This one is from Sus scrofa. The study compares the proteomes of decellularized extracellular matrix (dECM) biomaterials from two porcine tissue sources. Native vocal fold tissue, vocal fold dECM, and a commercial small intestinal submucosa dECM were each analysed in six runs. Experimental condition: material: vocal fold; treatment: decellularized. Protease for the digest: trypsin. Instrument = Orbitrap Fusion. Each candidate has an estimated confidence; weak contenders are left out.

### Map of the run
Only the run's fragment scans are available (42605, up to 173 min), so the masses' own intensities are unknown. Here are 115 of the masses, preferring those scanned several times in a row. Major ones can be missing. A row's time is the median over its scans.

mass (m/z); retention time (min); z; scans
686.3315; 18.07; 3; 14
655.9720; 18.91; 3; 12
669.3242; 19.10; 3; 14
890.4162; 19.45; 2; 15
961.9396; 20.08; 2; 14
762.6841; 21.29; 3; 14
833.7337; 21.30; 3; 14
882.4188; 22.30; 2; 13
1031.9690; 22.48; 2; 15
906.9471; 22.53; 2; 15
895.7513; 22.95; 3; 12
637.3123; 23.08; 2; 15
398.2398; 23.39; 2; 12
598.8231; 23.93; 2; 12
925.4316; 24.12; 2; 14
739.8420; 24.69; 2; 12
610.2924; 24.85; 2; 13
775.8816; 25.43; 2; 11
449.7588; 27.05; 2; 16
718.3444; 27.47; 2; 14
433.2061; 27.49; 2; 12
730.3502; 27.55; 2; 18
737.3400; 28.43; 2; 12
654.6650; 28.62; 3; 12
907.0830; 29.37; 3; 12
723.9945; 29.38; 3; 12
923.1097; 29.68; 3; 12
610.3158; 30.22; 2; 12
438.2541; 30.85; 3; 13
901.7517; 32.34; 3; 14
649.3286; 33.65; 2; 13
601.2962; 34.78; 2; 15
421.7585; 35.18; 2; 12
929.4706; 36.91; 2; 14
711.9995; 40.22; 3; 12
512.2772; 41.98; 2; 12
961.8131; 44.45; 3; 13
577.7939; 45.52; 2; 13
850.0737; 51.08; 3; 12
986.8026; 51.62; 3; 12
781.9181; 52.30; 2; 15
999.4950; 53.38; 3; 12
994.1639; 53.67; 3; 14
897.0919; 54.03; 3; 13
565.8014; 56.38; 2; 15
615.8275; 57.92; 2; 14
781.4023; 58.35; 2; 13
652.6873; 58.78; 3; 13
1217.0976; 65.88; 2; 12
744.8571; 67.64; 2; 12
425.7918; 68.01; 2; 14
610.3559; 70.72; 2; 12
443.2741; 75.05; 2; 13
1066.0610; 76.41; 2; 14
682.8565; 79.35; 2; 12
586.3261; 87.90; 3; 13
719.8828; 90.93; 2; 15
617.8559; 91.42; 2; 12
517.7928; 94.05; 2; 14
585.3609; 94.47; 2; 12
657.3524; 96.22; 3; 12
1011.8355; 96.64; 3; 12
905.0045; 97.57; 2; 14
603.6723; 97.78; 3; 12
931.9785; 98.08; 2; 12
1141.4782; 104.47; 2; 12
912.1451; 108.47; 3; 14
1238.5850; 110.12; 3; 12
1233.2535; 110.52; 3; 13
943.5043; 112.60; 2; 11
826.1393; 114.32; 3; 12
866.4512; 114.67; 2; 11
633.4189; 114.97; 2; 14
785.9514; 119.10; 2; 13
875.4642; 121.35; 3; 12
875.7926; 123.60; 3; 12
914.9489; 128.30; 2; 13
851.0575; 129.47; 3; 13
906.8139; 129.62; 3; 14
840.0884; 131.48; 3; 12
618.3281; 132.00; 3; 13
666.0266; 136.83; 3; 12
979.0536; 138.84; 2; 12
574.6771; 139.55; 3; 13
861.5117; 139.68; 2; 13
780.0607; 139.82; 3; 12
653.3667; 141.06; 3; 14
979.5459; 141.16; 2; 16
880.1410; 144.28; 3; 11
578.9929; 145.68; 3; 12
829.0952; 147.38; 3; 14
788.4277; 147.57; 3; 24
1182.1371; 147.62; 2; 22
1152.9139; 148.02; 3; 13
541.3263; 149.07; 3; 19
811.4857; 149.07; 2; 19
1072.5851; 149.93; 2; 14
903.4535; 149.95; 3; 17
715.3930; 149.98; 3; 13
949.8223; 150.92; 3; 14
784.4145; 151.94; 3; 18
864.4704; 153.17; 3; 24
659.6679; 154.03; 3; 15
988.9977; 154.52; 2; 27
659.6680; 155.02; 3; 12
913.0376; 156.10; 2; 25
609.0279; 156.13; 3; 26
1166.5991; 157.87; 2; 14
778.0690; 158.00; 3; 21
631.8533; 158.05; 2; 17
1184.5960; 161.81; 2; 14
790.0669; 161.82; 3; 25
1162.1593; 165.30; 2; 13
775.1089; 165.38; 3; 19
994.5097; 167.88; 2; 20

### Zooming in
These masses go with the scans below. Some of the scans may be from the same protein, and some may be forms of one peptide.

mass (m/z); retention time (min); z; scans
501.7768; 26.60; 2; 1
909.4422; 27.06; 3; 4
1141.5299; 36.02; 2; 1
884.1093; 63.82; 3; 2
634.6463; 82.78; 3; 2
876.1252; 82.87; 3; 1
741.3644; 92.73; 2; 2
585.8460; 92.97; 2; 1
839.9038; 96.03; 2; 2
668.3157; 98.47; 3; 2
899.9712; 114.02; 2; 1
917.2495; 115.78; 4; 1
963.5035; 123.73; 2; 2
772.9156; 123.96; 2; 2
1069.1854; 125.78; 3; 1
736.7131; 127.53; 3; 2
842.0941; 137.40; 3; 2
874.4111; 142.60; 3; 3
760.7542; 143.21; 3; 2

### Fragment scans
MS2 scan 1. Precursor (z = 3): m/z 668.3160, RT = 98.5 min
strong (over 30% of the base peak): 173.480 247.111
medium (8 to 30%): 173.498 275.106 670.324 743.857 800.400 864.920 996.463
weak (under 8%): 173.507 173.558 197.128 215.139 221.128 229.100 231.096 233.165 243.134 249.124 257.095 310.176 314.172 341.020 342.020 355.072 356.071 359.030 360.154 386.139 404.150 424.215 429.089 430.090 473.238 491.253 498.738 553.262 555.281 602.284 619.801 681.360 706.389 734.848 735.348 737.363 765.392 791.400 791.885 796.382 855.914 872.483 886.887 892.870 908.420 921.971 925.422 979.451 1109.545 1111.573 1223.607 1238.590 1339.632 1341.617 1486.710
Fragment matches: y2 310.176 | y3 424.215 | y4 553.262 | y5 681.360 | y6 796.382 | y7 925.422 | y8 996.463 | y8++ 498.738 | y9 1109.545 | y9++ 555.281 | y10 1238.590 | y10++ 619.801 | y11 1339.632 | y11++ 670.324 | y12 1486.710 | y12++ 743.857 | y13++ 800.400 | y14++ 864.920 | b2 275.106 | b3 404.150 | y12-H2O++ 734.848 | y12-NH3++ 735.348 | y13-H2O++ 791.400 | y13-NH3++ 791.885 | y14-H2O++ 855.914 | b2-H2O 257.095 | b3-H2O 386.139 | a2 247.111 | int LE-CO 215.139 | int FT-CO 221.128 | int TE 231.096 | int LE 243.134 | int FT 249.124 | int ELA 314.172 | int ELFT 491.253
Best hit: C[+58.0055]LELFTELAEDKENYK (99%)

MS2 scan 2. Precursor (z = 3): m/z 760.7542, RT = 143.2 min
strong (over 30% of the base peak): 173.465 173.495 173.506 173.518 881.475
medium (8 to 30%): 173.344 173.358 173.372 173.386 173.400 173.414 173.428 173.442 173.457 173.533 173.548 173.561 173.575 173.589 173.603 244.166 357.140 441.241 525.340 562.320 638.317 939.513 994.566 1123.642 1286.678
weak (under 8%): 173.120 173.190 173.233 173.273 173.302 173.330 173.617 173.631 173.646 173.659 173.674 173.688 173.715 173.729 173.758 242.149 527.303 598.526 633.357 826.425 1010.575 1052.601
Fragment matches: y2 244.166 | y5 525.340 | y9 881.475 | y9++ 441.241 | y10 994.566 | b2 242.149 | b7 826.425 | b8 939.513 | b9 1052.601 | b10 1123.642 | b11 1286.678 | int PSGD 357.140
Best hit: LQVQLEDLLAYLPSGDPALPK (90%)

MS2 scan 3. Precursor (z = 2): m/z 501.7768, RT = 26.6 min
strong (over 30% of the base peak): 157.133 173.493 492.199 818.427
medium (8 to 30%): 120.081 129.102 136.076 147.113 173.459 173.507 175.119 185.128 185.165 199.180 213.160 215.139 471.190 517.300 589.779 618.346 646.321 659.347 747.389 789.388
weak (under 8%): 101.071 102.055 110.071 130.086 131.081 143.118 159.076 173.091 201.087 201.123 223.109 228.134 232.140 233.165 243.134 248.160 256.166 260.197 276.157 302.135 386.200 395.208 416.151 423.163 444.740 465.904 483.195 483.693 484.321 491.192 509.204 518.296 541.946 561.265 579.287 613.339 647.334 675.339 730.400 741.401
Fragment matches: y1 147.113 | y2 276.157 | y4 517.300 | y5 618.346 | y6 747.389 | y7 818.427 | b2 185.128 | b3 256.166 | y1-H2O 129.102 | y1-NH3 130.086 | y3-H2O 386.200 | a2 157.133 | int AET 302.135 | imm. Q 101.071 | imm. E 102.055
Best hit: ALAETLQEK (99%)

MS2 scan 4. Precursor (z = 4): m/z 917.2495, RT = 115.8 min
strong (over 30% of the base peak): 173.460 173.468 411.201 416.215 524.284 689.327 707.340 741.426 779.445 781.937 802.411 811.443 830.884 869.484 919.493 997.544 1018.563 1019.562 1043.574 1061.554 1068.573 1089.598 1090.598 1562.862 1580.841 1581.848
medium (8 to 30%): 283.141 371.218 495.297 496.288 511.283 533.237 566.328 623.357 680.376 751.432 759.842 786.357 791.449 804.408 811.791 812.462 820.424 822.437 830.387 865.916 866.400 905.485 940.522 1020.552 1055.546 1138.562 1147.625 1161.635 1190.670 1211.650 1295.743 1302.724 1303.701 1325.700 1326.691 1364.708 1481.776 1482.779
Fragment matches: -
Best hit: no reliable match

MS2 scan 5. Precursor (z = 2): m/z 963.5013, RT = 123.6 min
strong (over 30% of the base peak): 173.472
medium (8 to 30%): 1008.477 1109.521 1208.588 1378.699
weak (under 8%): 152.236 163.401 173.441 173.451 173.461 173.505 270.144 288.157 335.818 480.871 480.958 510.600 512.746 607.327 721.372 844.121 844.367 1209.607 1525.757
Fragment matches: y5 607.327 | y6 721.372 | y9 1008.477 | y10 1109.521 | y11 1208.588 | y13 1378.699 | y14 1525.757 | b3 288.157 | b3-H2O 270.144
Best hit: TSVLFGLVTGTENPFTSR (90%)

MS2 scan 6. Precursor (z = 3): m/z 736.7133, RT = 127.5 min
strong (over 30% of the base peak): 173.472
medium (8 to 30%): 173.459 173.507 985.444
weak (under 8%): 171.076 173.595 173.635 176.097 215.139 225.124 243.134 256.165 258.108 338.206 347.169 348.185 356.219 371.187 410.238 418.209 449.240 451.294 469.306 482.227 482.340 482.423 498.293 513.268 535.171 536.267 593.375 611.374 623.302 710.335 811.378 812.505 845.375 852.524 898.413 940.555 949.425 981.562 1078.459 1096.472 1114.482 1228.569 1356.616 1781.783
Fragment matches: y3 348.185 | y4 449.240 | y4++ 225.124 | y5 536.267 | y6 623.302 | y7 710.335 | y8 811.378 | y9 898.413 | y10 985.444 | y11 1114.482 | y13 1356.616 | b2 243.134 | b3 356.219 | b4 469.306 | b6 611.374 | b8 852.524 | b9 981.562 | y11-H2O 1096.472 | b3-H2O 338.206 | b4-H2O 451.294 | b6-H2O 593.375 | a2 215.139 | int IAA 256.165
Best hit: ELLIAALQELESSTSSSTSNK (99%)

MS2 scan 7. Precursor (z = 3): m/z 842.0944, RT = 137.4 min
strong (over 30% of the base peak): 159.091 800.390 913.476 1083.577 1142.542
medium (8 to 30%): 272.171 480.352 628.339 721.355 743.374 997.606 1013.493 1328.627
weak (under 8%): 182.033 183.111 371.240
Fragment matches: y2 272.171 | y3 371.240 | y5 628.339 | y6 743.374 | y7 800.390 | y8 913.476 | y10 1083.577 | b11 1013.493 | b12 1142.542 | b13 1328.627 | imm. W 159.091
Best hit: LGGDSAQLEAAEWLGLLGDEQVPR (90%)

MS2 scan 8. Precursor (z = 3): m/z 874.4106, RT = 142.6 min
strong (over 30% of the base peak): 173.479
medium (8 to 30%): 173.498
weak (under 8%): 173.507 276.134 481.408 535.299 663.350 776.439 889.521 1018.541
Fragment matches: y4 535.299 | y5 663.350 | y6 776.439 | y7 889.521
Best hit: SC[+58.0055]FQPLFQFGDM[+15.9949]QEIIQNFVR (60%) or anything else (40%)

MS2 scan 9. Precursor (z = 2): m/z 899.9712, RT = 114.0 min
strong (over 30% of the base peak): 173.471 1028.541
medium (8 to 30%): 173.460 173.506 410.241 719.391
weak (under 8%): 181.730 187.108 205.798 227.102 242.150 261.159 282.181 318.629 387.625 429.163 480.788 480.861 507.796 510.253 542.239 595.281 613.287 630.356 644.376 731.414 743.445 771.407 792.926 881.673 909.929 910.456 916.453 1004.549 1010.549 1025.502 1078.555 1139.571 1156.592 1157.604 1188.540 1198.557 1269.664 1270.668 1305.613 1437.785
Fragment matches: y5 644.376 | y6 731.414 | y9 1028.541 | y10 1156.592 | y11 1269.664 | y13 1437.785 | y13++ 719.391 | y14++ 792.926 | b7 771.407 | y9-H2O 1010.549 | y10-NH3 1139.571 | a2 187.108 | int PAL 282.181 | int PALQ 410.241 | y10 13C 1157.604 | y11 13C 1270.668
Best hit: DVFPALQPEASPLTWK (90%)

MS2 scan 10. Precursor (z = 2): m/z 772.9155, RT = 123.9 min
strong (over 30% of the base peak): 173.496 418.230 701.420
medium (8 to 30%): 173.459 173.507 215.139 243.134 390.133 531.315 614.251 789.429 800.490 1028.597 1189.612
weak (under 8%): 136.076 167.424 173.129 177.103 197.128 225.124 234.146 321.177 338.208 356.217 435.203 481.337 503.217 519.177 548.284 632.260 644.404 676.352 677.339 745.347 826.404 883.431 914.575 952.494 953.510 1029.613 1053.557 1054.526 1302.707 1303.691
Fragment matches: y2 234.146 | y3 321.177 | y4 418.230 | y5 531.315 | y6 644.404 | y7 701.420 | y8 800.490 | y10 1028.597 | y11 1189.612 | y12 1302.707 | b2 243.134 | b3 356.217 | b5 632.260 | b6 745.347 | b2-H2O 225.124 | b3-H2O 338.208 | b5-H2O 614.251 | b7-H2O 826.404 | b8-H2O 883.431 | a2 215.139 | int LC[+58.0055]D 390.133 | int LLC[+58.0055]D 503.217
Best hit: ELLC[+58.0055]DLVGILPSSK (99%)
Further peaks fit a co-eluting peptide: GFFDPNTEENLTYLQLMER, charge 3, m/z 773.03; its peaks: y3 435.203 | y4 548.284 | y6 789.429 | y7 952.494

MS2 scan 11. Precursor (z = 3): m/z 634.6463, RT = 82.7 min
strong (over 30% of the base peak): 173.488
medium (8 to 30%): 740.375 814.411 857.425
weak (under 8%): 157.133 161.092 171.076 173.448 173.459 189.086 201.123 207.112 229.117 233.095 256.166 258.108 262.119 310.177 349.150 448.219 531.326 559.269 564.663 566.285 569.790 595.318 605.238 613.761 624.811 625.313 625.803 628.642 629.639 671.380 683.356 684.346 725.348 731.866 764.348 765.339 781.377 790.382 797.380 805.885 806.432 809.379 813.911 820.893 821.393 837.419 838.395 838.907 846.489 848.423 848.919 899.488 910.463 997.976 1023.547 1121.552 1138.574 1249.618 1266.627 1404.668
Fragment matches: y2 310.177 | y4 595.318 | y6 797.380 | y7 910.463 | y8 1023.547 | y9 1138.574 | y9++ 569.790 | y10 1266.627 | y11++ 683.356 | y12++ 740.375 | y13++ 813.911 | y14++ 857.425 | b2 189.086 | b7 764.348 | y9-NH3 1121.552 | y10-NH3 1249.618 | y10-H2O++ 624.811 | y10-NH3++ 625.313 | y12-NH3++ 731.866 | y14-H2O++ 848.423 | y14-NH3++ 848.919 | b2-H2O 171.076 | b3-H2O 258.108 | a2 161.092 | p-H2O+++ 628.642 | int SFN 349.150 | int SFNV 448.219 | y13++ 13C 814.411
Best hit: STSFNVQDLLSDREYK (99%)

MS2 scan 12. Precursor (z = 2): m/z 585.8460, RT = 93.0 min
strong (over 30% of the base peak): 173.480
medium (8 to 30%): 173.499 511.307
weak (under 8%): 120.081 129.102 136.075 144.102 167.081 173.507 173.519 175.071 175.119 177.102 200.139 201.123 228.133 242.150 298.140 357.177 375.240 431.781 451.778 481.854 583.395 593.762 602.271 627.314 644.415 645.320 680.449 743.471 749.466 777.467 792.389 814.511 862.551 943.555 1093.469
Fragment matches: y1 175.119 | y6 644.415 | y7 743.471 | y8 814.511 | y9 943.555 | b2 228.133 | b3 357.177 | a2 200.139
Best hit: NLEAVVTGLVR (90%)

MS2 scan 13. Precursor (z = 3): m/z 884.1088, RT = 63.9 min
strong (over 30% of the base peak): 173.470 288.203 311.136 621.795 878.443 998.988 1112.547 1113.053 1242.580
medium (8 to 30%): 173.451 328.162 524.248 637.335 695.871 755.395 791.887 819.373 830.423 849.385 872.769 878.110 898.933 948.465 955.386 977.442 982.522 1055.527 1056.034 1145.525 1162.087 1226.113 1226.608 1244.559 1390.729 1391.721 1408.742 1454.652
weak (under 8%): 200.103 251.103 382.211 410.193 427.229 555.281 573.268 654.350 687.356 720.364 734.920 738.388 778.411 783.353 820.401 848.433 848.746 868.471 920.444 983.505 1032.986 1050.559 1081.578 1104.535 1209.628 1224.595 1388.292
Fragment matches: y2 288.203 | y7 819.373 | y7++ 410.193 | y9 977.442 | y11 1145.525 | y11++ 573.268 | y12 1242.580 | y12++ 621.795 | y14 1454.652 | y15++ 791.887 | y16++ 849.385 | y17++ 898.933 | y18++ 948.465 | y19++ 998.988 | y20++ 1055.527 | y21++ 1112.547 | y22++ 1162.087 | y23++ 1226.113 | b2 200.103 | b3 328.162 | b4 427.229 | b6 654.350 | b7 755.395 | b13 1408.742 | b3-NH3 311.136 | b5-NH3 524.248 | b6-NH3 637.335 | b7-NH3 738.388 | b10-H2O 1050.559 | b13-H2O 1390.729 | b13-NH3 1391.721 | b13-H2O++ 695.871 | p-H2O+++ 878.110 | p-NH3+++ 878.443 | y20++ 13C 1056.034 | y21++ 13C 1113.053 | y23++ 13C 1226.608
Best hit: QAQVNLTVVDKPDPPAGTPC[+58.0055]ASDIR (99%)

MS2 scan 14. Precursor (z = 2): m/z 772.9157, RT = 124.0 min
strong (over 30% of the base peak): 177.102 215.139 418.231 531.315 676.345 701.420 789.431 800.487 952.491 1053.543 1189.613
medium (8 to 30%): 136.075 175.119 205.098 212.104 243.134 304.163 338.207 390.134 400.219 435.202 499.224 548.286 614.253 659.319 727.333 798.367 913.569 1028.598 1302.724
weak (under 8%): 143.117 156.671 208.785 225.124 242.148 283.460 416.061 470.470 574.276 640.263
The same precursor as scan 10 and at about the same time. Shared peaks include that scan's b2, y4, y5, y7, y8, y10 and y11.
Fragment matches: y4 418.231 | y5 531.315 | y7 701.420 | y8 800.487 | y9 913.569 | y10 1028.598 | y11 1189.613 | b2 243.134 | y4-H2O 400.219 | b2-H2O 225.124 | b3-H2O 338.207 | b4-H2O 499.224 | b5-H2O 614.253 | b6-H2O 727.333 | a2 215.139 | int LC[+58.0055]D 390.134
Best hit: ELLC[+58.0055]DLVGILPSSK (99%)
Further peaks fit a co-eluting peptide: GFFDPNTEENLTYLQLMER, charge 3, m/z 773.03; its peaks: y1 175.119 | b2 205.098 | y2 304.163 | y3 435.202 | y4 548.286 | y5 676.345 | y6 789.431 | y7 952.491 | y8 1053.543

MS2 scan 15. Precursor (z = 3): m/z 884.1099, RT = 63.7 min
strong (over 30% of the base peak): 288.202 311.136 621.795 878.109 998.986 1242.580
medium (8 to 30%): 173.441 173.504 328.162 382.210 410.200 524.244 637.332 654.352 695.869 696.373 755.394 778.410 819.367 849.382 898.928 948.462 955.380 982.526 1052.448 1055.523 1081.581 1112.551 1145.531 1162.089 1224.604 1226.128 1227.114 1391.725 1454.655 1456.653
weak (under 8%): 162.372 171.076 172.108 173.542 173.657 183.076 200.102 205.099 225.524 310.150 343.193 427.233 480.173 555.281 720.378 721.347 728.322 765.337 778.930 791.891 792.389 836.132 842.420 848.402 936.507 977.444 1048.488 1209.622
Same precursor as scan 13 and at about the same time. Shared peaks include that scan's y16++, y17++, y18++, y19++, y20++, y21++, y22++ and y23++.
Fragment matches: y2 288.202 | y7 819.367 | y9 977.444 | y10 1048.488 | y11 1145.531 | y12 1242.580 | y12++ 621.795 | y14 1454.655 | y15++ 791.891 | y16++ 849.382 | y17++ 898.928 | y18++ 948.462 | y19++ 998.986 | y20++ 1055.523 | y21++ 1112.551 | y22++ 1162.089 | y23++ 1226.128 | b2 200.102 | b3 328.162 | b4 427.233 | b6 654.352 | b7 755.394 | b2-NH3 183.076 | b3-H2O 310.150 | b3-NH3 311.136 | b4-NH3 410.200 | b5-NH3 524.244 | b6-NH3 637.332 | b9-NH3 936.507 | b13-NH3 1391.725 | b13-H2O++ 695.869 | b13-NH3++ 696.373 | a2 172.108 | p-H2O+++ 878.109 | y15++ 13C 792.389
Best hit: QAQVNLTVVDKPDPPAGTPC[+58.0055]ASDIR (99%)

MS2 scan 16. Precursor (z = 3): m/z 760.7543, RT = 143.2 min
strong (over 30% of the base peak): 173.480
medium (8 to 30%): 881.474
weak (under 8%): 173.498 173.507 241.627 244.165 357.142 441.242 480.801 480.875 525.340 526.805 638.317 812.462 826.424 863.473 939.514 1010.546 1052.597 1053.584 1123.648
The same precursor as scan 2 and at about the same time. The peaks in common include scan 2's b7, b8, b9, b10, y2, y5, y9 and y9++.
Fragment matches: y2 244.165 | y5 525.340 | y9 881.474 | y9++ 441.242 | b7 826.424 | b8 939.514 | b9 1052.597 | b10 1123.648 | int PSGD 357.142
Best hit: LQVQLEDLLAYLPSGDPALPK (90%)

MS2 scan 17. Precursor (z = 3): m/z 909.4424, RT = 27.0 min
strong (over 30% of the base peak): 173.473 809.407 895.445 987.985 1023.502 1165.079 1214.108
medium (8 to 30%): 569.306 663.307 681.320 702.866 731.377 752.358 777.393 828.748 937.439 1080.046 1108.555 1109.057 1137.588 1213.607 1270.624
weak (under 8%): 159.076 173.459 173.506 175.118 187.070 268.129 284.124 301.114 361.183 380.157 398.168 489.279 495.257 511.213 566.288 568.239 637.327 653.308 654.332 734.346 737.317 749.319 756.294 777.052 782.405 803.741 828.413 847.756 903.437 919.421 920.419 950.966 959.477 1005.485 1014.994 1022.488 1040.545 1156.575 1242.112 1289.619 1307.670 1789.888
Fragment matches: -
Best hit: none found

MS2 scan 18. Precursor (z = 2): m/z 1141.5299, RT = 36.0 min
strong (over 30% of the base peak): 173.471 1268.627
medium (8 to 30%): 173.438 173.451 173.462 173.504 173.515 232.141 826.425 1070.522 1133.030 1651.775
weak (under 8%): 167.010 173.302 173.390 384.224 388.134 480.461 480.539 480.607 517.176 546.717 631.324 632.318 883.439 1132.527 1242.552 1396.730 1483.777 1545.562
Fragment matches: y2 232.141 | y6 631.324 | y10 1070.522 | y12 1268.627 | y13 1396.730 | y14 1483.777 | y16++ 826.425 | y17++ 883.439 | b3 388.134 | b4 517.176 | b15 1651.775 | p-H2O++ 1132.527 | p-NH3++ 1133.030 | int PASK 384.224
Best hit: [+42.0106]-SEEENPASKPTPVQDVQGDGR (90%)

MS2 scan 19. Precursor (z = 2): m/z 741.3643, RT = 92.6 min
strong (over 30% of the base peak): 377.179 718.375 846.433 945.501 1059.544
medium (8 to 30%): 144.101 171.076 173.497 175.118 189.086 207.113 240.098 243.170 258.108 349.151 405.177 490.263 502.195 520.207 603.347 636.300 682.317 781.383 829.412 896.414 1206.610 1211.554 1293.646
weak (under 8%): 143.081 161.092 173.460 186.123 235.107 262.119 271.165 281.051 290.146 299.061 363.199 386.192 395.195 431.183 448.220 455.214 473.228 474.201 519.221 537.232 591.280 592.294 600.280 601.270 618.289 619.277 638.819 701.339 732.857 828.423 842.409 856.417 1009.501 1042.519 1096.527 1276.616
Against scan 11, this peptide measures about 420.20 Da lighter. Recurring here: that scan's b2. Shifted by that mass: scan 11's y4 to 175.118 (y1 here), y6 to 377.179 (y3 here), y7 to 490.263 (y4 here), y8 to 603.347 (y5 here), y9 to 718.375 (y6 here).
Fragment matches: y1 175.118 | y2 290.146 | y3 377.179 | y4 490.263 | y5 603.347 | y6 718.375 | y7 846.433 | y8 945.501 | y9 1059.544 | y10 1206.610 | y11 1293.646 | b2 189.086 | b5 537.232 | b6 636.300 | y7-H2O 828.423 | y7-NH3 829.412 | y9-NH3 1042.519 | y11-NH3 1276.616 | y11-NH3++ 638.819 | b2-H2O 171.076 | b3-H2O 258.108 | b4-H2O 405.177 | b5-H2O 519.221 | b5-NH3 520.207 | b6-H2O 618.289 | b6-NH3 619.277 | a2 161.092 | p-NH3++ 732.857 | int SF-CO 207.113 | int SF 235.107 | int FN 262.119 | int SFN 349.151 | int SFNV 448.220
Best hit: STSFNVQDLLSDR (99%)

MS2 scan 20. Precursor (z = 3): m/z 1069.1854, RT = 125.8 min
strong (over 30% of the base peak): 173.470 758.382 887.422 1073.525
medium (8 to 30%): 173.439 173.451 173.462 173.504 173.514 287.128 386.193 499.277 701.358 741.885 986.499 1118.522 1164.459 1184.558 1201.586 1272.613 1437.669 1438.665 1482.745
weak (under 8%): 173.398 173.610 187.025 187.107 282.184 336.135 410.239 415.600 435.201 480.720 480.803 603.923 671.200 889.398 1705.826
Fragment matches: -
Best hit: none found

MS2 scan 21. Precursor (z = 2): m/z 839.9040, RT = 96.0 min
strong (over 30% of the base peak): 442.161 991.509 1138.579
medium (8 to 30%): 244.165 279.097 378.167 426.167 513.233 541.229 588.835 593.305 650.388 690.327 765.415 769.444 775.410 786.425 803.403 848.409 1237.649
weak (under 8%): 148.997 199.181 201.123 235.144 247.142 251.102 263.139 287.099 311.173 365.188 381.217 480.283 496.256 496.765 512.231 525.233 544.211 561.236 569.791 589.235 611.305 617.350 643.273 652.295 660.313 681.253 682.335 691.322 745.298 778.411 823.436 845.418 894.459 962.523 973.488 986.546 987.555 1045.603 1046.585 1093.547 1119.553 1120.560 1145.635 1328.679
Fragment matches: -
Best hit: unidentified

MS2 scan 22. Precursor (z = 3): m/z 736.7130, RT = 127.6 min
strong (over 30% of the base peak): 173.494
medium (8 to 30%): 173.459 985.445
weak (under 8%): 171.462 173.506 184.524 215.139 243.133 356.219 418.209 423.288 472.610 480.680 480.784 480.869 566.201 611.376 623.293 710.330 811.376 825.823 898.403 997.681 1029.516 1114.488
Same precursor as scan 6 and at about the same time. Recurring here: that scan's b3, b6, y6, y7, y8, y9, y10 and y11.
Fragment matches: y6 623.293 | y7 710.330 | y8 811.376 | y9 898.403 | y10 985.445 | y11 1114.488 | b2 243.133 | b3 356.219 | b6 611.376 | a2 215.139
Best hit: ELLIAALQELESSTSSSTSNK (90%)

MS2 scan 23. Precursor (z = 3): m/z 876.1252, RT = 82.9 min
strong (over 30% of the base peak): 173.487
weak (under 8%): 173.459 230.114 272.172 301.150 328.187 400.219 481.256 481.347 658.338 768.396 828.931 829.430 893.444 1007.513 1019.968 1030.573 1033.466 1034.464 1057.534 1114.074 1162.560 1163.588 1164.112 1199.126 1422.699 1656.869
Fragment matches: y2 272.172 | y8 1030.573 | y14 1656.869 | y14++ 828.931 | y15++ 893.444 | y18++ 1057.534 | y19++ 1114.074 | y21++ 1199.126 | b2 230.114 | b3 301.150 | b4 400.219 | y14++ 13C 829.430
Best hit: TQAVLTVQEPQDGTQPWFISKPR (90%)

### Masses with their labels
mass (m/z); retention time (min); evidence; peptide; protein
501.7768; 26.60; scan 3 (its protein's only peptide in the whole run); ALAETLQEK; Adenylate cyclase type 3 (A0A8D1Q9C7) (rests on one peptide)
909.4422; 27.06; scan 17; unknown; -
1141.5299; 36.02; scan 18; [+42.0106]-SEEENPASKPTPVQDVQGDGR; PAFAH1B3
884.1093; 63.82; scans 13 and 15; QAQVNLTVVDKPDPPAGTPC[+58.0055]ASDIR; Myosin light chain kinase, smooth muscle (A0A8D1CAG3)
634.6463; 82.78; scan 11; STSFNVQDLLSDREYK; Myosin light chain kinase, smooth muscle (A0A8D1CAG3)
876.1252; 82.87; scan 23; TQAVLTVQEPQDGTQPWFISKPR; Myosin light chain kinase, smooth muscle (A0A8D1CAG3)
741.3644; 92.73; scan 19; STSFNVQDLLSDR; Myosin light chain kinase, smooth muscle (A0A8D1CAG3)
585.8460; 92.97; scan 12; NLEAVVTGLVR; ACSF3
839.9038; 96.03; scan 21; unknown; -
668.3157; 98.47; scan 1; C[+58.0055]LELFTELAEDKENYK; HSP90AA1
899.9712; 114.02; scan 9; DVFPALQPEASPLTWK; AASS
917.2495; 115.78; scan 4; unknown; -
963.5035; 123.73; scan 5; TSVLFGLVTGTENPFTSR; COG1
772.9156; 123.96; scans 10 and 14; ELLC[+58.0055]DLVGILPSSK; AASS
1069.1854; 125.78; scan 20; unknown; -
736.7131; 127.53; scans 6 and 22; ELLIAALQELESSTSSSTSNK; COG1
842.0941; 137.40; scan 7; LGGDSAQLEAAEWLGLLGDEQVPR; AASS
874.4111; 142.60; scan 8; SC[+58.0055]FQPLFQFGDM[+15.9949]QEIIQNFVR (uncertain); NDRG2, if the peptide is right
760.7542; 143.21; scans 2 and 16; LQVQLEDLLAYLPSGDPALPK; COG1

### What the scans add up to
- Scans 2, 5, 6, 16 and 22: 3 peptides of Conserved oligomeric Golgi complex subunit 1 (COG1, A0A8D0UXS2). These scans cover residues 443-463, 525-545 and 872-889 of its 981 residues.
- Scans 7, 9, 10 and 14: 3 peptides of Alpha-aminoadipic semialdehyde synthase, mitochondrial (AASS, A0A8D0YUY5). These scans cover residues 813-842 and 854-877 of its 993 residues.
- Scans 11, 13, 15, 19 and 23: 4 peptides of Myosin light chain kinase, smooth muscle (A0A8D1CAG3). These scans cover residues 706-728, 1403-1427 and 1469-1484 of its 1999 residues.